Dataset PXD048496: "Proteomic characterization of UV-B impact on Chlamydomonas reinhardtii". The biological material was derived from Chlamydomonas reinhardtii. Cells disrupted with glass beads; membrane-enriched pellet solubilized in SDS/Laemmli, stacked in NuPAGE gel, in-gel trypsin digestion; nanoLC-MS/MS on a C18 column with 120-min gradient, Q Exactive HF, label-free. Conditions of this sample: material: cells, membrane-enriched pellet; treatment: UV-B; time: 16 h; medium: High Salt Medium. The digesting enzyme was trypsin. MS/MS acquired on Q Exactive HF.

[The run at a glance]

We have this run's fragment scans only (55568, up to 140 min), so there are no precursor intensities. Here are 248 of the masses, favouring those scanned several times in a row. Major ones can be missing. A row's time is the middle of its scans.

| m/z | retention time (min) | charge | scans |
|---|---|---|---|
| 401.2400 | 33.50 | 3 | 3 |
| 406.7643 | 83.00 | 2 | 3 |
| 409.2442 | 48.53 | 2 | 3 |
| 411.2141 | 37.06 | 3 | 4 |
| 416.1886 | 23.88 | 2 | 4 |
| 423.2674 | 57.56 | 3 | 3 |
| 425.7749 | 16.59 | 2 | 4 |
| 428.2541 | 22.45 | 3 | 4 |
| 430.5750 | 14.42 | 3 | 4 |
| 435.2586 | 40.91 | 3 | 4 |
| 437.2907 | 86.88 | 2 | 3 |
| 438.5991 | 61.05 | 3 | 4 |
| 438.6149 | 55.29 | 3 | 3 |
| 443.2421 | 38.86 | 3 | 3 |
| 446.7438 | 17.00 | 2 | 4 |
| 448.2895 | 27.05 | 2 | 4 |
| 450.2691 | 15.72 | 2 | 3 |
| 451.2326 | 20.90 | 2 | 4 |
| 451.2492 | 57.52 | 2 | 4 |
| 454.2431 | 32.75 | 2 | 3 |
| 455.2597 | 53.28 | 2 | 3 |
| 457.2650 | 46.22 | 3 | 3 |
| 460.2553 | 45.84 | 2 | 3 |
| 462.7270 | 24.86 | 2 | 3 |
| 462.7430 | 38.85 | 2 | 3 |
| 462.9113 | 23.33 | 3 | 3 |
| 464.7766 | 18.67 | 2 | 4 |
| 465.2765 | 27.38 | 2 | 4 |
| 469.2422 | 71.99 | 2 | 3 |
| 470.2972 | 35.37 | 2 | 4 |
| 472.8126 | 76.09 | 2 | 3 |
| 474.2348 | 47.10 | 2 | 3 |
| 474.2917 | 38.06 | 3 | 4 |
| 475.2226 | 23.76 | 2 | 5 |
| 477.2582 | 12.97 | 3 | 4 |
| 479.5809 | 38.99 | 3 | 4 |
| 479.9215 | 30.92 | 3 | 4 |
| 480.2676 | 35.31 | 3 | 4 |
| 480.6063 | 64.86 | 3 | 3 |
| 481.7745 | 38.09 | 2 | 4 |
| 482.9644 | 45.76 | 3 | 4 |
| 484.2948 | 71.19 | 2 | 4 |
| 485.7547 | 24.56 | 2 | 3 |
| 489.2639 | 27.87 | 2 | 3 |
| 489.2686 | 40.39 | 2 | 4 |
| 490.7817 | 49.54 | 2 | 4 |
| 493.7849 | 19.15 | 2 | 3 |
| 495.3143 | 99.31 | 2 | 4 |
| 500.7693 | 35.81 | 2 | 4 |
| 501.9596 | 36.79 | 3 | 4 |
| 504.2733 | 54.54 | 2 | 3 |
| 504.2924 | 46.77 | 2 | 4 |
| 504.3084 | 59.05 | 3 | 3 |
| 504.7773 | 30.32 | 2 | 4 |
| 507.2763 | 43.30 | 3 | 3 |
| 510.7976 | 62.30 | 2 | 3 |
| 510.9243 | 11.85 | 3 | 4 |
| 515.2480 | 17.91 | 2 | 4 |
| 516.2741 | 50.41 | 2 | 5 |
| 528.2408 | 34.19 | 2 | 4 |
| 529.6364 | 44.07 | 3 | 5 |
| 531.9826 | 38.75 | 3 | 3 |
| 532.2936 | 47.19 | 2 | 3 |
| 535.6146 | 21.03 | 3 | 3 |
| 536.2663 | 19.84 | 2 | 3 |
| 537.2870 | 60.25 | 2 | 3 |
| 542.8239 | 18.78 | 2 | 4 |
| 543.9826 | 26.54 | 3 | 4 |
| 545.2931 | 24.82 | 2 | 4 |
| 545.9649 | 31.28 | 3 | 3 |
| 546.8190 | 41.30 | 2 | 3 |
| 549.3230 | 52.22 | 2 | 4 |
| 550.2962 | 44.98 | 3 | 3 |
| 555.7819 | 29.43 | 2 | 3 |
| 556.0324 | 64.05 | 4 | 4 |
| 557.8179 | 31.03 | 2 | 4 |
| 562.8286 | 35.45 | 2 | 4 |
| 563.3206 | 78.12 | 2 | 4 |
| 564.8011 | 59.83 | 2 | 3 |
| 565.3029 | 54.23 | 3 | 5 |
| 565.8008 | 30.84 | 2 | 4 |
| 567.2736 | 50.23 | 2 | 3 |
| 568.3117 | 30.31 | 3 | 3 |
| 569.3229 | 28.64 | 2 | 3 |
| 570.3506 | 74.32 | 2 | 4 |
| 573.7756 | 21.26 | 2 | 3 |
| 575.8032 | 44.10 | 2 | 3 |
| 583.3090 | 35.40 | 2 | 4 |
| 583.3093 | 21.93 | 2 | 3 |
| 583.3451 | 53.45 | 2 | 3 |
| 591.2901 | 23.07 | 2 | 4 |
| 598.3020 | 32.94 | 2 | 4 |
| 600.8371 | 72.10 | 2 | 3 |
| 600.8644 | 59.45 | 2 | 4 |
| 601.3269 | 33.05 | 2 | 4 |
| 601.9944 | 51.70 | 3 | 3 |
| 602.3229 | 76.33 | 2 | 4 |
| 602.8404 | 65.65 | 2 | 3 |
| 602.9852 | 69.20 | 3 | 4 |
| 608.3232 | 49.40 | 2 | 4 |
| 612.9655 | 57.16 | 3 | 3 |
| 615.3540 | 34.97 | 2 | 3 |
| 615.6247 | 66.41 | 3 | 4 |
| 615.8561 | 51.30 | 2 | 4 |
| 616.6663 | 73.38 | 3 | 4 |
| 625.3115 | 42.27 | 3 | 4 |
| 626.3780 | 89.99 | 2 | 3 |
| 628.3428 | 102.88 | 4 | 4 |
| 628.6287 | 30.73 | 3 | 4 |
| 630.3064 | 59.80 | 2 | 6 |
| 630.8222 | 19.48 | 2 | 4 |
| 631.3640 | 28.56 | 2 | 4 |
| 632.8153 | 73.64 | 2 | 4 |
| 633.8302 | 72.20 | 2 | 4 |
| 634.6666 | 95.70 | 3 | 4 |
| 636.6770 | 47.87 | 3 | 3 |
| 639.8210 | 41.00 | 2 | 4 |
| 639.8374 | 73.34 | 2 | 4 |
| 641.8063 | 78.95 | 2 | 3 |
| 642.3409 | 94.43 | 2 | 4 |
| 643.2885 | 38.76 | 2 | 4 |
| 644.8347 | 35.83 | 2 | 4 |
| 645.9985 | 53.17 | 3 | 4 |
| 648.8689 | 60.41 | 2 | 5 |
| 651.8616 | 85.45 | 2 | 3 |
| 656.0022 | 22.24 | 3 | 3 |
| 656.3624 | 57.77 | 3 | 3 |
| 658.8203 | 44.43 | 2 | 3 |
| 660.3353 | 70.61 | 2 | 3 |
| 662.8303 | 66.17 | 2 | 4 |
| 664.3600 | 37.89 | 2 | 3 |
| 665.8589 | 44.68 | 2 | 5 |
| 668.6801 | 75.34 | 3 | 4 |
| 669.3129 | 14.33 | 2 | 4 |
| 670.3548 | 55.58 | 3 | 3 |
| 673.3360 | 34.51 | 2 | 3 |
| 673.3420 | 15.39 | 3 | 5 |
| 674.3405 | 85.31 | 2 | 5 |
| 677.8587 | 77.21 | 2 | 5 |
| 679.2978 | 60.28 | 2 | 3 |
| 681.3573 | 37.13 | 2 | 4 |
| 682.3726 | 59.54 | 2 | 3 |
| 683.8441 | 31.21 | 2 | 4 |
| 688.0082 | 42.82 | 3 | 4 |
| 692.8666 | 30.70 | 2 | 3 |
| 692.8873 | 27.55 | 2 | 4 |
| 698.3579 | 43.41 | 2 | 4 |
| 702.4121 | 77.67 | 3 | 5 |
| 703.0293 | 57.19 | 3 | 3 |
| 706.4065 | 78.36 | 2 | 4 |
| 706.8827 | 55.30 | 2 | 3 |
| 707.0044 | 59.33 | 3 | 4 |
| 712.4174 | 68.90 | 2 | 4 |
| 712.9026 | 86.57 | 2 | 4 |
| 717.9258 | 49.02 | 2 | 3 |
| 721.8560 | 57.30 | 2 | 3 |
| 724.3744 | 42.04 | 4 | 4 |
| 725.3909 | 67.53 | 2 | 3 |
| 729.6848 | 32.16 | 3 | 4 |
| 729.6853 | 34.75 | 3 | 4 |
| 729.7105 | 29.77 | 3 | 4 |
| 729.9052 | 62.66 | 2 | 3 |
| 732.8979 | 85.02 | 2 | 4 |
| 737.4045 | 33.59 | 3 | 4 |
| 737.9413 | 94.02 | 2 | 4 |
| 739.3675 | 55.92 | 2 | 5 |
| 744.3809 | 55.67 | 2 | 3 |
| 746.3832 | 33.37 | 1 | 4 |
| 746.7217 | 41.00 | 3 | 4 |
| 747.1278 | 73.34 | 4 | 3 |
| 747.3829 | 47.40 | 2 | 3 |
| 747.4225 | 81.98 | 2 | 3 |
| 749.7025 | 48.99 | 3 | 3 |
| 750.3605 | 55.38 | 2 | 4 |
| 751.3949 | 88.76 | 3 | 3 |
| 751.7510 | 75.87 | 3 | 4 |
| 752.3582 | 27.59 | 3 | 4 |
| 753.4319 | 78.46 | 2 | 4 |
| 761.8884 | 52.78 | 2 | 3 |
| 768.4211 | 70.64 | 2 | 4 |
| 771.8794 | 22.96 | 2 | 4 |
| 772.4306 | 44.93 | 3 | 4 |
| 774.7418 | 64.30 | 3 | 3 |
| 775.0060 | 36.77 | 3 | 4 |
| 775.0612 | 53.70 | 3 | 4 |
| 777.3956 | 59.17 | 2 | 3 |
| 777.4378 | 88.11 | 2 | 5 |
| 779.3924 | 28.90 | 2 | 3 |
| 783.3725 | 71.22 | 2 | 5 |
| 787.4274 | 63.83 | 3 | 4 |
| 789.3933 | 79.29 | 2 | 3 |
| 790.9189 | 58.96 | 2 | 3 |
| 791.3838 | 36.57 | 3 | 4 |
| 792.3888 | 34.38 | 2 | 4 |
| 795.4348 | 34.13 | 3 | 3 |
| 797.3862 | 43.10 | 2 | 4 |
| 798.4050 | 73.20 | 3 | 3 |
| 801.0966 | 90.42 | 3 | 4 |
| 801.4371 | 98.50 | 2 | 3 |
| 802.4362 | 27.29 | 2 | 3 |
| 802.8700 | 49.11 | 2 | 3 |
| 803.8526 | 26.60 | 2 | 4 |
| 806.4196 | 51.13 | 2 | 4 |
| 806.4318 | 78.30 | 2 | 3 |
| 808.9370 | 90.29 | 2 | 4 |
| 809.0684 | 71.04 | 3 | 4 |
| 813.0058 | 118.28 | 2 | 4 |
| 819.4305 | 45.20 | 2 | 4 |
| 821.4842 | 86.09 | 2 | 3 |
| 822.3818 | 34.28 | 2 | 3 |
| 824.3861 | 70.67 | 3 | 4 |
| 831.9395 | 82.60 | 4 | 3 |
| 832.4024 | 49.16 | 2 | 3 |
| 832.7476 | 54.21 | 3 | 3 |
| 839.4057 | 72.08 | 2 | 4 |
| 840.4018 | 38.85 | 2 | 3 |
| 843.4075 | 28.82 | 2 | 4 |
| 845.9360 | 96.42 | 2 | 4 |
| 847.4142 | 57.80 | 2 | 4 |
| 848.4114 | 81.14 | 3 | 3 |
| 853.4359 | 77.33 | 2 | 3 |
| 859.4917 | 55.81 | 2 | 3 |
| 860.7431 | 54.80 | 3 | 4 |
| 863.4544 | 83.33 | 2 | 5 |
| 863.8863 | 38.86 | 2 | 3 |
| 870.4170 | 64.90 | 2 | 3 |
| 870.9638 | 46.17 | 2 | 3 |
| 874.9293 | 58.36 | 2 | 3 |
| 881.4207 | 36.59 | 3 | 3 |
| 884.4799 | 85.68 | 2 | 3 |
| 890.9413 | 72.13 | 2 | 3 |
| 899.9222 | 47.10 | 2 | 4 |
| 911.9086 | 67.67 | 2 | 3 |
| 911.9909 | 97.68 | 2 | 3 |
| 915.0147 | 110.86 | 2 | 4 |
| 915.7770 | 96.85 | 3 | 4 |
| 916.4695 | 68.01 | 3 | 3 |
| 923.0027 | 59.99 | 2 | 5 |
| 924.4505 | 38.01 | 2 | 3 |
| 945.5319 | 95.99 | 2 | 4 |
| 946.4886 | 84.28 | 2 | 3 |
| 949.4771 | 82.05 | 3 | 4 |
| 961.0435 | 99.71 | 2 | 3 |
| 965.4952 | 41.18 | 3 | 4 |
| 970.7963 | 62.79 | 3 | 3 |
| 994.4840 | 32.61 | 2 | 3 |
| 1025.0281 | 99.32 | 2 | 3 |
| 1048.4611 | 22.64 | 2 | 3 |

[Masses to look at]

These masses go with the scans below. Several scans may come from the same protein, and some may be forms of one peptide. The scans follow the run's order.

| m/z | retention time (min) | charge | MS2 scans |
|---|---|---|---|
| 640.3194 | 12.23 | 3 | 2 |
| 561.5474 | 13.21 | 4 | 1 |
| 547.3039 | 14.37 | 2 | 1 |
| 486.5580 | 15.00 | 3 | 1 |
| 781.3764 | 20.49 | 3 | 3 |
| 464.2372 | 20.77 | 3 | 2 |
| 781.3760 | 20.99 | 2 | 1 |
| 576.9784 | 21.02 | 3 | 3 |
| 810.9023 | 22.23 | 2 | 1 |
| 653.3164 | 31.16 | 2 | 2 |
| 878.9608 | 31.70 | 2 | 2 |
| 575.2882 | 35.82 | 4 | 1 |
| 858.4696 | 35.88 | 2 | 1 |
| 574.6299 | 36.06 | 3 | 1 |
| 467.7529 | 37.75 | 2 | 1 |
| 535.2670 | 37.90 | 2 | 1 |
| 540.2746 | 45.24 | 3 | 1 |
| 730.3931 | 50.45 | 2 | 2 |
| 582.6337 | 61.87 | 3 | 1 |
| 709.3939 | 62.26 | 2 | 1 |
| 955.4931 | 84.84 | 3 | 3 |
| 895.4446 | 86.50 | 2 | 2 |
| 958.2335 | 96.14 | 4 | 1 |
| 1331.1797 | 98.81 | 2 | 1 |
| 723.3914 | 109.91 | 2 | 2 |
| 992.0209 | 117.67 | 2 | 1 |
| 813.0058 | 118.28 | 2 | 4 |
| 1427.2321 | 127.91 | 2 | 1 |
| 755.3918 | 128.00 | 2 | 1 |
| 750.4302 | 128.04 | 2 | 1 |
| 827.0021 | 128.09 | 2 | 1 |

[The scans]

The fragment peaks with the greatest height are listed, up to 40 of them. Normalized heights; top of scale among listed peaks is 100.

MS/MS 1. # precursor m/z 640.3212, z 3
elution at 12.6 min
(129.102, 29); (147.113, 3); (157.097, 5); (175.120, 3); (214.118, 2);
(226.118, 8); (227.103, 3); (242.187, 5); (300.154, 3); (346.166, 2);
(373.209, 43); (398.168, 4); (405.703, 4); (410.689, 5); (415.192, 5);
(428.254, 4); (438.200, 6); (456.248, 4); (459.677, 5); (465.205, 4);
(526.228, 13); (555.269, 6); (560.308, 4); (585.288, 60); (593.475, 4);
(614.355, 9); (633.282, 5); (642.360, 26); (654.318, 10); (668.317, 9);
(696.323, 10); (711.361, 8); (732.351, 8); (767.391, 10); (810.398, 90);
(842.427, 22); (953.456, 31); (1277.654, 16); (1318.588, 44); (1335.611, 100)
Peaks accounted for: y1 = 147.113; y3 = 373.209; y5 = 585.288; y7 = 810.398; y7++ = 405.703; y12 = 1335.611; y12++ = 668.317; b2 = 157.097; b3 = 214.118; b5 = 456.248; y6-NH3 = 696.323; y12-NH3 = 1318.588; a2 = 129.102; int QP = 226.118; int PE = 227.103; int LK = 242.187; int GEL = 300.154; int PGEN = 398.168; int PQPD = 438.200; int PGENQ = 526.228
Top candidate: GVGELKPGENQPQPDPEK
Reliability: good
Protein: Uncharacterized protein (CHLRE_06g259850v5, A8HXM1)

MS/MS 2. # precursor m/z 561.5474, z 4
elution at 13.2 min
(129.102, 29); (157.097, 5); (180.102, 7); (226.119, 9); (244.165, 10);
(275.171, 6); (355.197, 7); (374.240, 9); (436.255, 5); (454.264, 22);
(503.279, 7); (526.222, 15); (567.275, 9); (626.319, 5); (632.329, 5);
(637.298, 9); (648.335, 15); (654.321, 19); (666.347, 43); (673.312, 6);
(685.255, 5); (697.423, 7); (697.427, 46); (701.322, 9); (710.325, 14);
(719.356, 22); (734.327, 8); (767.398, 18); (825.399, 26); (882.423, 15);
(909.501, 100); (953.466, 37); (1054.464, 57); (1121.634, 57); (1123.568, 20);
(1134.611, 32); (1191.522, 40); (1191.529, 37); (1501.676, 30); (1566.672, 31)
Against scan 1, the neutral mass is about 324.22 Da heavier. Shared peaks include scan 1's b2. Shifted by that mass: scan 1's y3 to 697.423 (y6 here), y5 to 909.501 (y8 here), y7 to 1134.611 (y10 here).
Peaks accounted for: y2 = 244.165; y6 = 697.423; y8 = 909.501; y10 = 1134.611; b2 = 157.097; a2 = 129.102; int PEK = 355.197; int PEKV = 454.264; int PGENQ = 526.222; int PDPEK = 567.275; int PDPEKV = 666.347
Top candidate: GVGELKPGENQPQPDPEKVPK
Reliability: good
Protein: Uncharacterized protein (CHLRE_06g259850v5, A8HXM1)
Further peaks fit a co-eluting peptide: LM(+15.99)EVHGDYSEEVGAK (3+, m/z 560.59): y3 = 275.171; y4 = 374.240; y5 = 503.279; y7 = 719.356; y8 = 882.423; y10 = 1054.464; y11 = 1191.522; y14 = 1566.672

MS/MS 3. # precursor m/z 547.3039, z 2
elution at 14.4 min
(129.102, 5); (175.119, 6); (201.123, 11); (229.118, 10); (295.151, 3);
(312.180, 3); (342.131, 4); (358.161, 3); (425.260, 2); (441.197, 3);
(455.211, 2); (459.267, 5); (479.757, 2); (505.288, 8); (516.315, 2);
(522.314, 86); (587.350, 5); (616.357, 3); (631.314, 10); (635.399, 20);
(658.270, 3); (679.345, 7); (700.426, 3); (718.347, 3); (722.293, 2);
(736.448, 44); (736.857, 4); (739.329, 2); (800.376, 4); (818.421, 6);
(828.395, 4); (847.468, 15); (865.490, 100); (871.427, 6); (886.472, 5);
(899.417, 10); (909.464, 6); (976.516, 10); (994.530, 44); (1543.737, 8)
Peaks accounted for: y1 = 175.119; y2 = 312.180; y3 = 425.260; y4 = 522.314; y5 = 635.399; y6 = 736.448; y7 = 865.490; y8 = 994.530; b2 = 229.118; b3 = 358.161; y2-NH3 = 295.151; y4-NH3 = 505.288; y8-H2O = 976.516; b4-H2O = 441.197; a2 = 201.123
Top candidate: VEETLPIHR
Reliability: firm
Protein: ATP synthase subunit beta, chloroplastic (atpB, P06541)

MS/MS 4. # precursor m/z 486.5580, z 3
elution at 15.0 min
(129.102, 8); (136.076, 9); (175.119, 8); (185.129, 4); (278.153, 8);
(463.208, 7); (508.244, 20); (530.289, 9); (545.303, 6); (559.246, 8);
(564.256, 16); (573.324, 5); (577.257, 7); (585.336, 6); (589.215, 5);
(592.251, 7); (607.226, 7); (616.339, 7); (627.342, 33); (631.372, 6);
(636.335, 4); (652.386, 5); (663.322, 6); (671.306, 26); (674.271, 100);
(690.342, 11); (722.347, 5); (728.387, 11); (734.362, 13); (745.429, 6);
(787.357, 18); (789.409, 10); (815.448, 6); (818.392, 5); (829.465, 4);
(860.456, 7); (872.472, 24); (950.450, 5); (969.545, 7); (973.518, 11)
Peaks accounted for: y2 = 278.153; y4 = 508.244; y5 = 671.306; b5 = 559.246; b6 = 674.271; b7 = 787.357; y1-H2O = 129.102; immonium Y = 136.076
Top candidate: TREGN(+0.98)DLYTEMK
Reliability: good
Protein: ATP synthase subunit beta, chloroplastic (atpB, P06541)

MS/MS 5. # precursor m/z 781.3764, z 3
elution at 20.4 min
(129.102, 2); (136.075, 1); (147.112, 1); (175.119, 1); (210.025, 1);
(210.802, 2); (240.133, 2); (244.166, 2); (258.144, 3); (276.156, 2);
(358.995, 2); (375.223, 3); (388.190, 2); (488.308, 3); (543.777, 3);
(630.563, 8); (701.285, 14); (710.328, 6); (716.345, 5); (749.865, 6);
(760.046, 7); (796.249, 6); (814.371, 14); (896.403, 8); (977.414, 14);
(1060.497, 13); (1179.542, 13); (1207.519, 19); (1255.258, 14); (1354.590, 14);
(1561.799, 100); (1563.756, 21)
Peaks accounted for: y1 = 147.112; y2 = 276.156; y3 = 375.223; y4 = 488.308; b6 = 701.285; b7 = 814.371; b10 = 1207.519; y1-H2O = 129.102; y2-H2O = 258.144; prec-CH4SO+++ = 760.046; immonium Y = 136.075
Top candidate: (+27.99)-TREGNDLYTEM(+15.99)KESGVIVEK
Reliability: speculative
Protein: ATP synthase subunit beta, chloroplastic (atpB, P06541), if the peptide is right

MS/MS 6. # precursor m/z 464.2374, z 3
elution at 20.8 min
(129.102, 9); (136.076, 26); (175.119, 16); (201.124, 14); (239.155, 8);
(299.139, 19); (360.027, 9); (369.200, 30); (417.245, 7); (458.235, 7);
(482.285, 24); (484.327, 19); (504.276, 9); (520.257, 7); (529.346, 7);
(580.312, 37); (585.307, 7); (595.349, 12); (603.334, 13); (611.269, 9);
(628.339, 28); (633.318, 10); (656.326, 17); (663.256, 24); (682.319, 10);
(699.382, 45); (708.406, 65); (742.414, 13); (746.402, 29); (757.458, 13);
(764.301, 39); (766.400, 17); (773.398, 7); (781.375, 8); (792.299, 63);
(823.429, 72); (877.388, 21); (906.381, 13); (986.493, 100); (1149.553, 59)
Peaks accounted for: y1 = 175.119; y3 = 417.245; y4 = 580.312; y5 = 708.406; y6 = 823.429; y7 = 986.493; y8 = 1149.553; prec-H2O+++ = 458.235; immonium Y = 136.076
Top candidate: AAVYYDKYIER
Reliability: firm
Protein: Chloroplast Flu-like protein long form (CHLRE_10g460050v5, Q64FN8)

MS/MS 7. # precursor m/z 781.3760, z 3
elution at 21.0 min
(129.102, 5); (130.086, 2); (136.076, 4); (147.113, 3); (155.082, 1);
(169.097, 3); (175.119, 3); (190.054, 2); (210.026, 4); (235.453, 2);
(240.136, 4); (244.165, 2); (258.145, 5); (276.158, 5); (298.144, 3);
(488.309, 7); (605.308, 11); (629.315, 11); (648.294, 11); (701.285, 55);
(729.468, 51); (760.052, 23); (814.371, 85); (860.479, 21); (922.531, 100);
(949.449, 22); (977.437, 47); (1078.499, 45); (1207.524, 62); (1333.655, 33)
Peaks accounted for: y1 = 147.113; y2 = 276.158; y4 = 488.309; y8 = 860.479; b6 = 701.285; b7 = 814.371; b8 = 977.437; b9 = 1078.499; b10 = 1207.524; y1-H2O = 129.102; y1-NH3 = 130.086; y2-H2O = 258.145; prec-CH4SO+++ = 760.052; immonium Y = 136.076
Top candidate: (+27.99)-TREGNDLYTEM(+15.99)KESGVIVEK
Reliability: tentative
Protein: ATP synthase subunit beta, chloroplastic (atpB, P06541), if the peptide is right

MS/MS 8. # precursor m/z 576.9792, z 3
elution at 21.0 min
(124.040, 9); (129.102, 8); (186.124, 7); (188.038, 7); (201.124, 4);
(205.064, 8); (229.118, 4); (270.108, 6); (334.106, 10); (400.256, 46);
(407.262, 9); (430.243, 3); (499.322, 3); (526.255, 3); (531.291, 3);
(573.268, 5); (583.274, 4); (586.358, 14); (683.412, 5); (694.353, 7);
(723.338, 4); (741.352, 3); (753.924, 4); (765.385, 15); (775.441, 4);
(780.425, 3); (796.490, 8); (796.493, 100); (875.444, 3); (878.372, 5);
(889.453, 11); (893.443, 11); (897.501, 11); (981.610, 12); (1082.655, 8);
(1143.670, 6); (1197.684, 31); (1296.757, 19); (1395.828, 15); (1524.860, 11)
Peaks accounted for: y4 = 400.256; y5 = 499.322; y6 = 586.358; y8 = 796.493; y10 = 981.610; y11 = 1082.655; y12 = 1197.684; y13 = 1296.757; y14 = 1395.828; y15 = 1524.860; b2 = 205.064; b3 = 334.106; y1-H2O = 129.102; y2-H2O = 186.124; y15-H2O++ = 753.924; b3-CH4SO = 270.108; b6-CH4SO = 583.274; int LS = 201.124; int EV = 229.118
Top candidate: GM(+15.99)EVVDTGKPLSVPVGK
Reliability: firm
Protein: ATP synthase subunit beta, chloroplastic (atpB, P06541)

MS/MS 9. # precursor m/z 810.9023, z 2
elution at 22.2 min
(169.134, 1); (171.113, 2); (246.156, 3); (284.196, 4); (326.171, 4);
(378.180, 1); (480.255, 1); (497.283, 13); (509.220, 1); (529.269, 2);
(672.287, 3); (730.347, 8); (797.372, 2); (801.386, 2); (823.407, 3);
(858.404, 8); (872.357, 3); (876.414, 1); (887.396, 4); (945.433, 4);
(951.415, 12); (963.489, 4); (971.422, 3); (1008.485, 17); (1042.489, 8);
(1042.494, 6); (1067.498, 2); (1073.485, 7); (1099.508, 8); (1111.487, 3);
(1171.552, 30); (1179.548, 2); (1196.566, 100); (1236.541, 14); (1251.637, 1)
Peaks accounted for: y2 = 246.156; y5 = 529.269; y8 = 730.347; y9 = 801.386; y10 = 858.404; y11 = 945.433; y12 = 1042.489; y13 = 1099.508; y14 = 1196.566; b3 = 326.171; y14-NH3 = 1179.548
Top candidate: DLPVPGPSGAGGSPADAR
Reliability: firm
Protein: GYF domain-containing protein (CHLRE_17g727100v5, A8J6R5)

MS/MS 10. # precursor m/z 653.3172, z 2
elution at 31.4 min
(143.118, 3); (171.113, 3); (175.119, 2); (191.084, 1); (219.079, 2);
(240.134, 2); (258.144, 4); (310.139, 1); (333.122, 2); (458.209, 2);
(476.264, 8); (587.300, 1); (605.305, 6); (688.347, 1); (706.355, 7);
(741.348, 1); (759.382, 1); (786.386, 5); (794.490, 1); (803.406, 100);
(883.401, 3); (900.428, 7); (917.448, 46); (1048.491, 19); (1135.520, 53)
Peaks accounted for: y1 = 175.119; y4 = 476.264; y5 = 605.305; y6 = 706.355; y7 = 803.406; y8 = 917.448; y9 = 1048.491; y10 = 1135.520; b2 = 171.113; b3 = 258.144; y5-H2O = 587.300; y6-H2O = 688.347; y7-NH3 = 786.386; y8-NH3 = 900.428; b3-H2O = 240.134; a2 = 143.118; int SM-CO = 191.084; int SM = 219.079; int SMN = 333.122
Top candidate: AVSMNPTEGLMR
Reliability: firm
Protein: ATP synthase subunit beta, chloroplastic (atpB, P06541)

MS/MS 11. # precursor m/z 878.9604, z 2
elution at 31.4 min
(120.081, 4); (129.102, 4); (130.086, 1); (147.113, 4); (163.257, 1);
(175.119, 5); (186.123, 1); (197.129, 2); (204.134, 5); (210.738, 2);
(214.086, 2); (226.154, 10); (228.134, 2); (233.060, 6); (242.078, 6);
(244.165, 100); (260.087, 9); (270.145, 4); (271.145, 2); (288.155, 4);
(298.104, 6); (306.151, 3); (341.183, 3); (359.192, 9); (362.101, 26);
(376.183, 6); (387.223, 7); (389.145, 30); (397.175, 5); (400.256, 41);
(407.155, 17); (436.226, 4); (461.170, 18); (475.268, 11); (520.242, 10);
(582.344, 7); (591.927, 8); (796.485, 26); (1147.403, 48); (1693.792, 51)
Peaks accounted for: y1 = 147.113; y2 = 204.134; y4 = 400.256; b2 = 233.060; b3 = 362.101; b4 = 461.170; y1-H2O = 129.102; y1-NH3 = 130.086; y2-H2O = 186.123; b3-CH4SO = 298.104; b4-CH4SO = 397.175
Top candidate: (+27.99)-GM(+15.99)EVVDTGKPLSVPVGK
Reliability: tentative
Protein: ATP synthase subunit beta, chloroplastic (atpB, P06541), if the peptide is right

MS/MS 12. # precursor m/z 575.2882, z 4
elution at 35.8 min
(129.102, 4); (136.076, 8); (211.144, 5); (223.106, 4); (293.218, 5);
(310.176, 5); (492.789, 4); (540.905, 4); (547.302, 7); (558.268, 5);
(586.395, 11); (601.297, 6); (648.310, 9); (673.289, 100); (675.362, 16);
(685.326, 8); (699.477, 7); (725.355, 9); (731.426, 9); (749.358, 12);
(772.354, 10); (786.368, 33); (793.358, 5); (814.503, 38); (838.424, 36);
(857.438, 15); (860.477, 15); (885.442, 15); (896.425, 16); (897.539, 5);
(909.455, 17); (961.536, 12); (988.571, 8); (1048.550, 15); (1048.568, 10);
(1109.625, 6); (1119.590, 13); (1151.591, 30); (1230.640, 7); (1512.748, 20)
Peaks accounted for: y7 = 731.426; y8 = 860.477; y9 = 988.571; y10 = 1119.590; y12++ = 675.362; y13 = 1512.748; b5 = 558.268; b6 = 673.289; b7 = 786.368; y1-H2O = 129.102; y11-H2O = 1230.640; immonium Y = 136.076
Top candidate: TREGNDLYTEMKESGVIVEK
Reliability: good
Protein: ATP synthase subunit beta, chloroplastic (atpB, P06541)
Further peaks fit a co-eluting peptide: VSM(+15.99)DLNVLIK (2+, m/z 574.32): y5 = 586.395; y6 = 699.477; y7 = 814.503; y8 = 961.536; y9 = 1048.568

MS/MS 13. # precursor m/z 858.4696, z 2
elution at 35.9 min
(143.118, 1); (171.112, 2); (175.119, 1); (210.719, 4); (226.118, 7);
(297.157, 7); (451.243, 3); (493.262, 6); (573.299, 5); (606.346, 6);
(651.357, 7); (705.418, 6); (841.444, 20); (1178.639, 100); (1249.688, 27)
Peaks accounted for: y5 = 493.262; y6 = 606.346; y7 = 705.418; y11 = 1178.639; y12 = 1249.688; b2 = 171.112; a2 = 143.118; int PQ = 226.118; int APQ = 297.157; int PYNVV = 573.299
Top candidate: AVAPQAPYNVVITGSTK
Reliability: good
Protein: Chlorophyll b reductase (CHLRE_14g608800v5, A0A2K3CX48)

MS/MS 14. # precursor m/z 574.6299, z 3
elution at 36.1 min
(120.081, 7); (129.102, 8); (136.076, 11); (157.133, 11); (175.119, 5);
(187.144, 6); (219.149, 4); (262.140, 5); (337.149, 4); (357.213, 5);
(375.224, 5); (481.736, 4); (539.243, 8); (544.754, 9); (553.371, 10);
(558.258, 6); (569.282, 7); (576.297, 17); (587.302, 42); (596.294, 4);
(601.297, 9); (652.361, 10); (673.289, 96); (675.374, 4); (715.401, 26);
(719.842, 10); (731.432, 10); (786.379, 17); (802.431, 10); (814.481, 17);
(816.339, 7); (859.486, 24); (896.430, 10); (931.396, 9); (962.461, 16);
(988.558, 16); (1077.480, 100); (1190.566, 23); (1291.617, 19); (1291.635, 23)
Peaks accounted for: y2 = 262.140; y5 = 587.302; y6 = 715.401; y7 = 802.431; y8 = 962.461; y8++ = 481.736; y9 = 1077.480; y9++ = 539.243; y10 = 1190.566; y11 = 1291.617; y12++ = 719.842; y1-H2O = 129.102; y5-H2O = 569.282; a2 = 157.133; immonium F = 120.081
Top candidate: ALVFTIDC(+57.02)SKPVEDK
Reliability: firm
Protein: Large ribosomal subunit protein eL22 (CHLRE_07g357850v5, A8JI94)
Further peaks fit a co-eluting peptide: TREGNDLYTEMKESGVIVEK (4+, m/z 575.29): y3 = 375.224; b5 = 558.258; b6 = 673.289; y7 = 731.432

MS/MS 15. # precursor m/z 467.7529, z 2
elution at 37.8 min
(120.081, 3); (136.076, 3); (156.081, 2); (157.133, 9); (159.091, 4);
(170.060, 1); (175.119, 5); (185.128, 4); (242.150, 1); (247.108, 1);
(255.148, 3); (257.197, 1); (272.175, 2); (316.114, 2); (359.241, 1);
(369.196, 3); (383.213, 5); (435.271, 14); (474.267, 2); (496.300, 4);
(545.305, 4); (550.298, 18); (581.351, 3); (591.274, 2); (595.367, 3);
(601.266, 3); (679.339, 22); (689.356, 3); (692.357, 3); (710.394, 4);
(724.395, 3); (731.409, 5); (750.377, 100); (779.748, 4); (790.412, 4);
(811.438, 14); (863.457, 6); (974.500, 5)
Peaks accounted for: y1 = 175.119; y3 = 435.271; y4 = 550.298; y5 = 679.339; y6 = 750.377; y7 = 863.457; b2 = 185.128; a2 = 157.133; int AED = 316.114; immonium F = 120.081
Top candidate: ALAEDFLR
Reliability: firm
Protein: Chlorophyll b reductase (CHLRE_14g608800v5, A0A2K3CX48)
Further peaks fit a co-eluting peptide: WLQYSEVIHAR (3+, m/z 467.91): y3 = 383.213; y4 = 496.300; y5 = 595.367; y7 = 811.438; y8 = 974.500

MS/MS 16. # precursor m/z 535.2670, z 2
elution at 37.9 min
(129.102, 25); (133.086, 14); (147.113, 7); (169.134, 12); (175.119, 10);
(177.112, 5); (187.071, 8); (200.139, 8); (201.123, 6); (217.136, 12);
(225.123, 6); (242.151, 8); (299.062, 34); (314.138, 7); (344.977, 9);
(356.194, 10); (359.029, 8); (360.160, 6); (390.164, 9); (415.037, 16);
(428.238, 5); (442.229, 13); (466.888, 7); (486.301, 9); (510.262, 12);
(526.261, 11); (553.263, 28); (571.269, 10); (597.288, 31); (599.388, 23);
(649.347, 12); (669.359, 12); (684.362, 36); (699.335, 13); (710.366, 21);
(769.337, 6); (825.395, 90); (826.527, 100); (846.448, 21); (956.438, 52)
Peaks accounted for: y1 = 147.113; y4 = 510.262; y5 = 597.288; y6 = 710.366; y7 = 825.395; y8 = 956.438; b3 = 360.160; y1-H2O = 129.102; a2 = 217.136; prec-H2O++ = 526.261
Top candidate: IMDISSFEK
Reliability: firm
Protein: Large ribosomal subunit protein eL22 (CHLRE_07g357850v5, A8JI94)

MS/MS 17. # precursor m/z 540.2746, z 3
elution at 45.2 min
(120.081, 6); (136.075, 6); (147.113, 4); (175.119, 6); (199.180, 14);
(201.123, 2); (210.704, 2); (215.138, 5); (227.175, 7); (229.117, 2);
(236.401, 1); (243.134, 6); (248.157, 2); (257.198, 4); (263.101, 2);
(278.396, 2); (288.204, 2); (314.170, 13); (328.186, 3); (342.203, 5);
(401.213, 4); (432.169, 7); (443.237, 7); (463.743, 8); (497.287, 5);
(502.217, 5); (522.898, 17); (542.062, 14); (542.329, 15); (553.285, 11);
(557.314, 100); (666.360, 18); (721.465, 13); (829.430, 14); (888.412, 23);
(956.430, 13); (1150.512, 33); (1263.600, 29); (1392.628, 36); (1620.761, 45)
Peaks accounted for: y1 = 175.119; y4 = 557.314; y7 = 888.412; y8++ = 502.217; y9 = 1150.512; y10 = 1263.600; y11 = 1392.628; b2 = 227.175; y3-NH3 = 443.237; a2 = 199.180; int LE-CO = 215.138; int LE = 243.134; int FD = 263.101; immonium F = 120.081
Top candidate: LLELFDSEDPRER
Reliability: firm
Protein: Serine/threonine protein phosphatase 2A regulatory subunit (CHLRE_13g567800v5, A8HS05)

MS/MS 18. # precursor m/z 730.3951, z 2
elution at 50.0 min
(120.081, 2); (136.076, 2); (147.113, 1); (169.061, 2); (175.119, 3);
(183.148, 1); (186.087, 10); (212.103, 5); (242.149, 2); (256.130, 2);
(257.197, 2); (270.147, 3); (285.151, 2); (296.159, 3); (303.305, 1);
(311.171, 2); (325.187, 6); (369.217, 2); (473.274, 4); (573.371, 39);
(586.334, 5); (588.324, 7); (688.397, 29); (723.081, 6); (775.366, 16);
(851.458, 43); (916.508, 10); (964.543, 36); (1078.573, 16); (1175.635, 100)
Peaks accounted for: y1 = 175.119; y5 = 573.371; y6 = 688.397; y7 = 851.458; y8 = 964.543; y9 = 1078.573; y10 = 1175.635; y10++ = 588.324; b2 = 186.087; b3 = 285.151; b2-NH3 = 169.061; int PN = 212.103; int VPN = 311.171; int QVP = 325.187; immonium Y = 136.076
Top candidate: GQVPNIYN(+0.98)ALTIR
Reliability: good
Protein: ATP synthase subunit beta, chloroplastic (atpB, P06541)

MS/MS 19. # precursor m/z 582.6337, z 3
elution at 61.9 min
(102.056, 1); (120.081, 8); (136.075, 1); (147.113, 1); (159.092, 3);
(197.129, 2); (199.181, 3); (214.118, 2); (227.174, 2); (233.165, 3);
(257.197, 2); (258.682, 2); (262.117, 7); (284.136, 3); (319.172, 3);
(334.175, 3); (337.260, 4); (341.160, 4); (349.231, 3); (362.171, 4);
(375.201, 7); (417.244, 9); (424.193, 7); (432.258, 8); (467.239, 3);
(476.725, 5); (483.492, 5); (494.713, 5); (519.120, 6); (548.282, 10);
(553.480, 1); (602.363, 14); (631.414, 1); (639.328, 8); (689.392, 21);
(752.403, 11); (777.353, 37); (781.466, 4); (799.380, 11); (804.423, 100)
Peaks accounted for: y1 = 147.113; y4 = 417.244; y5 = 548.282; y7 = 777.353; b3 = 375.201; a2 = 233.165; immonium E = 102.056; immonium F = 120.081
Top candidate: IFNVLGEPVDNMGNVK
Reliability: good
Protein: ATP synthase subunit beta, chloroplastic (atpB, P06541)

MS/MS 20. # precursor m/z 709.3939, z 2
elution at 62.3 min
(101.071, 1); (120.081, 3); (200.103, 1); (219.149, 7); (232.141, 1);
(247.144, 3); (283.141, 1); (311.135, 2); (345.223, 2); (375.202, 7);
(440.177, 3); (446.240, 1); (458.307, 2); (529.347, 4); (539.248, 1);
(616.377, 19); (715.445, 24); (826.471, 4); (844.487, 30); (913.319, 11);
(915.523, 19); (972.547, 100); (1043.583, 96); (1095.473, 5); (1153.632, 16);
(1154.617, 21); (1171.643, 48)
Peaks accounted for: y2 = 232.141; y3 = 345.223; y4 = 458.307; y5 = 529.347; y6 = 616.377; y7 = 715.445; y8 = 844.487; y9 = 915.523; y10 = 972.547; y11 = 1043.583; y12 = 1171.643; b2 = 247.144; b3 = 375.202; b4 = 446.240; y8-H2O = 826.471; y12-H2O = 1153.632; y12-NH3 = 1154.617; a2 = 219.149; int QA = 200.103; immonium Q = 101.071; immonium F = 120.081
Top candidate: FVQAGAEVSALLGR
Reliability: firm
Protein: ATP synthase subunit beta, chloroplastic (atpB, P06541)

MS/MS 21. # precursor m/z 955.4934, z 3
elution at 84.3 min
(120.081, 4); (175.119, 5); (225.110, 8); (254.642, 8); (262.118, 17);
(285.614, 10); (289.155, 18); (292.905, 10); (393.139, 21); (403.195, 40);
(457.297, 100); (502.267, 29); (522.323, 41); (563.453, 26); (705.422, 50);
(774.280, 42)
Peaks accounted for: y1 = 175.119; y4 = 522.323; b2 = 289.155; b3 = 403.195; b4 = 502.267; immonium F = 120.081
Top candidate: (+27.99)-IFNVLGEPVDNM(+15.99)GNVKVEETLPIHR
Reliability: tentative
Protein: ATP synthase subunit beta, chloroplastic (atpB, P06541), if the peptide is right

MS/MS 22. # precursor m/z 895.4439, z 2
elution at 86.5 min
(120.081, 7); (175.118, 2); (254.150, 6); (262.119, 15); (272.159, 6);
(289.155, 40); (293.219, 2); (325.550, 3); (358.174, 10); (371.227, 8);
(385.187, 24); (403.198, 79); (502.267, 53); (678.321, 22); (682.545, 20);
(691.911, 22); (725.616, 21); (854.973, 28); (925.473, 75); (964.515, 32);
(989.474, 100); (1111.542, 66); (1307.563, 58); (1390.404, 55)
Peaks accounted for: y6 = 678.321; y9 = 989.474; b2 = 289.155; b3 = 403.198; b4 = 502.267; y9-CH4SO = 925.473; y11-CH4SO = 1111.542; b3-H2O = 385.187; int FN = 262.119; immonium F = 120.081
Top candidate: (+27.99)-IFNVLGEPVDNM(+15.99)GNVK
Reliability: tentative
Protein: ATP synthase subunit beta, chloroplastic (atpB, P06541), if the peptide is right

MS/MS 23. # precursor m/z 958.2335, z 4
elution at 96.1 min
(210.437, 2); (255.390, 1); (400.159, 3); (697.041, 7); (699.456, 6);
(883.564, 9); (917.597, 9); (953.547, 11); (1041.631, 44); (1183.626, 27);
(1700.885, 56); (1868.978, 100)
Peaks accounted for: y11 = 1183.626; y16 = 1700.885; y18 = 1868.978
Top candidate: DGSITSIQAVYVPADDLTDPAPATTFAHLDATTVLSR
Reliability: tentative
Protein: ATP synthase subunit beta, chloroplastic (atpB, P06541), if the peptide is right

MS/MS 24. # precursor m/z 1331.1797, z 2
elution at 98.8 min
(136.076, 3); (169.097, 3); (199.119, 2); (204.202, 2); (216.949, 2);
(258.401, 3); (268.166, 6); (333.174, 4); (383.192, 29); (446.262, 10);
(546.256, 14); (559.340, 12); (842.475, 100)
Peaks accounted for: y3 = 333.174; y4 = 446.262; y5 = 559.340; y7 = 842.475; int PA = 169.097; int PAV = 268.166; int PAVD = 383.192; immonium Y = 136.076
Top candidate: GIYPAVDPLESTSTM(+15.99)LQPWILGEK
Reliability: tentative
Protein: ATP synthase subunit beta, chloroplastic (atpB, P06541), if the peptide is right

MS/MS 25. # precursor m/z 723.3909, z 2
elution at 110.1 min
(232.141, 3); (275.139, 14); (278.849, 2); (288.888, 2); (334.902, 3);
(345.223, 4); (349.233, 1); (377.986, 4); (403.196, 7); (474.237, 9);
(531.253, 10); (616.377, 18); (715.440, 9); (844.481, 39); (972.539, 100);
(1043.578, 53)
Relative to scan 20, the neutral mass is about 27.99 Da heavier. The peaks in common include scan 20's y2, y3, y6, y7, y8, y10 and y11. Shifted by that mass: scan 20's b2 to 275.139, b3 to 403.196, b4 to 474.237.
Peaks accounted for: y2 = 232.141; y3 = 345.223; y6 = 616.377; y7 = 715.440; y8 = 844.481; y10 = 972.539; y11 = 1043.578; b2 = 275.139; b3 = 403.196; b4 = 474.237; b5 = 531.253
Top candidate: (+27.99)-FVQAGAEVSALLGR
Reliability: good
Protein: ATP synthase subunit beta, chloroplastic (atpB, P06541)

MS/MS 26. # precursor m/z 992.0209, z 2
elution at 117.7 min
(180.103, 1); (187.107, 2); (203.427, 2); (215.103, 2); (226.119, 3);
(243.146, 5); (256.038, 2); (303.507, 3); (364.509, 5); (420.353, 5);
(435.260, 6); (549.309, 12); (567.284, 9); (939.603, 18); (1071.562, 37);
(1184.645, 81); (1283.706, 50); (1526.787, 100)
Peaks accounted for: y4 = 549.309; y8 = 1071.562; y9 = 1184.645; y10 = 1283.706; y12 = 1526.787; b2 = 215.103; b5-H2O = 567.284; a2 = 187.107; int NK = 243.146
Top candidate: DVNKQDVLFFIDNIFR
Reliability: good
Protein: ATP synthase subunit beta, chloroplastic (atpB, P06541)

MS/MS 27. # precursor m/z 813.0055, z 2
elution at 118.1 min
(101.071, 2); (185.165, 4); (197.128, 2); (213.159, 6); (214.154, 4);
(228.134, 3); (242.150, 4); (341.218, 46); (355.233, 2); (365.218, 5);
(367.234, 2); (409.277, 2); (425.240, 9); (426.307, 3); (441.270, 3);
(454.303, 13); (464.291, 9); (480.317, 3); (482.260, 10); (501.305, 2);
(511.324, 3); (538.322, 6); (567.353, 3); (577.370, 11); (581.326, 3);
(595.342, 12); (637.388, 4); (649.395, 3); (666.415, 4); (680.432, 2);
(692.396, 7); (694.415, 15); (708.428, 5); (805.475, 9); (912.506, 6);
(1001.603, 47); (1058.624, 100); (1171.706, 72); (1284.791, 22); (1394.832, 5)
Peaks accounted for: y3 = 365.218; y4 = 464.291; y5 = 577.370; y6 = 692.396; y7 = 805.475; y9 = 1001.603; y9++ = 501.305; y10 = 1058.624; y11 = 1171.706; y12 = 1284.791; b2 = 213.159; b3 = 341.218; b4 = 454.303; y13-H2O = 1394.832; a2 = 185.165; a4 = 426.307; int PV = 197.128; int QI-CO = 214.154; int VQ = 228.134; int QI = 242.150; int QII = 355.233; int IGPV = 367.234; int PVLD = 425.240; int VLDI = 441.270; int PVLDI = 538.322; int PVLDIV = 637.388; immonium Q = 101.071
Top candidate: IVQIIGPVLDIVFAK
Reliability: firm
Protein: ATP synthase subunit beta, chloroplastic (atpB, P06541)

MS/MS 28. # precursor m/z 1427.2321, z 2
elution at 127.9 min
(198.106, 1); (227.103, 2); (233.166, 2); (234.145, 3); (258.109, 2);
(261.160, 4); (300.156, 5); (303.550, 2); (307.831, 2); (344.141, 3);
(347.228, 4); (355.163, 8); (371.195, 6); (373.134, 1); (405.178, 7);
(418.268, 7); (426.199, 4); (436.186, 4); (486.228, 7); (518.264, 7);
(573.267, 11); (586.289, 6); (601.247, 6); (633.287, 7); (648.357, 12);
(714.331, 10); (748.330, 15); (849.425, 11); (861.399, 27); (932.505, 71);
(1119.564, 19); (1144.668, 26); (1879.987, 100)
Peaks accounted for: y2 = 234.145; y3 = 347.228; y4 = 418.268; y6 = 648.357; y9 = 932.505; y11 = 1144.668; y17 = 1879.987; b2 = 261.160; b5 = 518.264; b8 = 861.399; a2 = 233.166; int PE = 227.103; int EQ = 258.109; int GEL = 300.156; int PEQ = 355.163; int AGEL = 371.195; int FAGE = 405.178; int PEQA = 426.199; int PEQAF = 573.267
Top candidate: IFAGELDDLPEQAFYLVGNITEAISK
Reliability: good
Protein: ATP synthase subunit beta, chloroplastic (atpB, P06541)

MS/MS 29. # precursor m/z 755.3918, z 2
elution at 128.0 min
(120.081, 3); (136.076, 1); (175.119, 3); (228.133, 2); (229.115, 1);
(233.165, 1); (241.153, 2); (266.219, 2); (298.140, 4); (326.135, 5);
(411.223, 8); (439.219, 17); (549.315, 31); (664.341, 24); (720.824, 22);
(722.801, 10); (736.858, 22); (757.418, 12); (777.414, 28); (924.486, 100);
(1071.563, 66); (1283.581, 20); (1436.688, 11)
Peaks accounted for: y1 = 175.119; y4 = 549.315; y5 = 664.341; y7 = 924.486; y8 = 1071.563; b3 = 326.135; b4 = 439.219; a3 = 298.140; a4 = 411.223; int NI = 228.133; immonium F = 120.081
Top candidate: (-17.03)-QDVLFFIDNIFR
Reliability: firm
Protein: ATP synthase subunit beta, chloroplastic (atpB, P06541)

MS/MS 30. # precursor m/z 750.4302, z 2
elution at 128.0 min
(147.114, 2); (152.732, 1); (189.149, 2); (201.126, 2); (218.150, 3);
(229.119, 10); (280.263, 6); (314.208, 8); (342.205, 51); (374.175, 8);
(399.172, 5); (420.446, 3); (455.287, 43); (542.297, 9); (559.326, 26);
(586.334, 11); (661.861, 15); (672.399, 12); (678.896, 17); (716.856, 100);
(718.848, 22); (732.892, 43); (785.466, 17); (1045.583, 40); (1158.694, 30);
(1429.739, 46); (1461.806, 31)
Peaks accounted for: y1 = 147.114; y2 = 218.150; y5 = 559.326; y6 = 672.399; y9 = 1045.583; b2 = 229.119; b3 = 342.205; b4 = 455.287; b5 = 586.334; y5-NH3 = 542.297; a2 = 201.126; a3 = 314.208; int IME = 374.175
Top candidate: (+27.99)-TVLIMELINNIAK
Reliability: good
Protein: ATP synthase subunit beta, chloroplastic (atpB, P06541)

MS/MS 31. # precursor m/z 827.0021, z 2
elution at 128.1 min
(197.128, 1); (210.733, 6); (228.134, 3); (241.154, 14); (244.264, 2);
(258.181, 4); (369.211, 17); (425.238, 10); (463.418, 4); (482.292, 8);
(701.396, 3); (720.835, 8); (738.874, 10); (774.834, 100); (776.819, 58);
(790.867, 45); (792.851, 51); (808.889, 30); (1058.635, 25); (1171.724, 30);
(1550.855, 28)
Peaks accounted for: y10 = 1058.635; y11 = 1171.724; b2 = 241.154; b3 = 369.211; b4 = 482.292; int PVLD = 425.238
Top candidate: (+27.99)-IVQIIGPVLDIVFAK
Reliability: speculative
Protein: ATP synthase subunit beta, chloroplastic (atpB, P06541), if the peptide is right

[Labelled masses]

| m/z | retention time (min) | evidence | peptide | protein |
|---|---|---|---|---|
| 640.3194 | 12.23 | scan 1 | GVGELKPGENQPQPDPEK | Uncharacterized protein (A8HXM1) |
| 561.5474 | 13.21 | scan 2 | GVGELKPGENQPQPDPEKVPK | Uncharacterized protein (A8HXM1) |
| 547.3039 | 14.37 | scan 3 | VEETLPIHR | atpB |
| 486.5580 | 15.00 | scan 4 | TREGN(+0.98)DLYTEMK | atpB |
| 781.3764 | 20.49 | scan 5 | (+27.99)-TREGNDLYTEM(+15.99)KESGVIVEK (only a guess) | atpB, if the peptide is right |
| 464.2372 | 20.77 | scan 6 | AAVYYDKYIER | Chloroplast Flu-like protein long form (Q64FN8) |
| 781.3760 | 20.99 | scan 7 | (+27.99)-TREGNDLYTEM(+15.99)KESGVIVEK (only a guess) | atpB, if the peptide is right |
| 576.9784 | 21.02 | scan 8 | GM(+15.99)EVVDTGKPLSVPVGK | atpB |
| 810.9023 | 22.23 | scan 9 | DLPVPGPSGAGGSPADAR | GYF domain-containing protein (A8J6R5) |
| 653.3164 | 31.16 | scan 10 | AVSMNPTEGLMR | atpB |
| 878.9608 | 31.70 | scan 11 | (+27.99)-GM(+15.99)EVVDTGKPLSVPVGK (only a guess) | atpB, if the peptide is right |
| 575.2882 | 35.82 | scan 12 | TREGNDLYTEMKESGVIVEK | atpB |
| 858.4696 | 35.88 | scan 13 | AVAPQAPYNVVITGSTK | Chlorophyll b reductase (A0A2K3CX48) |
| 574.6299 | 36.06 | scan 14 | ALVFTIDC(+57.02)SKPVEDK | Large ribosomal subunit protein eL22 (A8JI94) |
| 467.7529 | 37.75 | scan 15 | ALAEDFLR | Chlorophyll b reductase (A0A2K3CX48) |
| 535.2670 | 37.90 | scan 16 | IMDISSFEK | Large ribosomal subunit protein eL22 (A8JI94) |
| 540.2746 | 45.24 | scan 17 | LLELFDSEDPRER | Serine/threonine protein phosphatase 2A regulatory subunit (A8HS05) |
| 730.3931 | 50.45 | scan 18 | GQVPNIYN(+0.98)ALTIR | atpB |
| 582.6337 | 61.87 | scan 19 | IFNVLGEPVDNMGNVK | atpB |
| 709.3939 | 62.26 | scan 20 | FVQAGAEVSALLGR | atpB |
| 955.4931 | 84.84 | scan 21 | (+27.99)-IFNVLGEPVDNM(+15.99)GNVKVEETLPIHR (only a guess) | atpB, if the peptide is right |
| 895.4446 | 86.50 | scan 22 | (+27.99)-IFNVLGEPVDNM(+15.99)GNVK (only a guess) | atpB, if the peptide is right |
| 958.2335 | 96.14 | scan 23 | DGSITSIQAVYVPADDLTDPAPATTFAHLDATTVLSR (uncertain) | atpB, if the peptide is right |
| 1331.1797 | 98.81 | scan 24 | GIYPAVDPLESTSTM(+15.99)LQPWILGEK (uncertain) | atpB, if the peptide is right |
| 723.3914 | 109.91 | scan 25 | (+27.99)-FVQAGAEVSALLGR | atpB |
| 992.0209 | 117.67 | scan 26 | DVNKQDVLFFIDNIFR | atpB |
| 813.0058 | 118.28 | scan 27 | IVQIIGPVLDIVFAK | atpB |
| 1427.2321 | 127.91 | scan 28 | IFAGELDDLPEQAFYLVGNITEAISK | atpB |
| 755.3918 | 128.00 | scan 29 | (-17.03)-QDVLFFIDNIFR | atpB |
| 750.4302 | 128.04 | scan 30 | (+27.99)-TVLIMELINNIAK | atpB |
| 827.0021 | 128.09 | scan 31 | (+27.99)-IVQIIGPVLDIVFAK (only a guess) | atpB, if the peptide is right |

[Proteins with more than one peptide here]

- Scans 1 and 2: 2 peptides of Uncharacterized protein (CHLRE_06g259850v5, A8HXM1). These scans cover residues 68-88 of its 134 residues.
- Scans 3, 4, 8, 10, 12, 18, 19, 20, 25, 26, 27, 28, 29 and 30: 13 peptides of ATP synthase subunit beta, chloroplastic (atpB, P06541). These scans cover residues 13-40, 66-94, 100-124, 169-181, 196-215, 252-281 and 451-476 of its 481 residues. Scans 5, 7, 11, 21, 22, 23, 24 and 31 may belong here too.
- Scans 13 and 15: 2 peptides of Chlorophyll b reductase (CHLRE_14g608800v5, A0A2K3CX48). These scans cover residues 106-122 and 127-134 of its 387 residues.
- Scans 14 and 16: 2 peptides of Large ribosomal subunit protein eL22 (CHLRE_07g357850v5, A8JI94). These scans cover residues 18-41 of its 127 residues.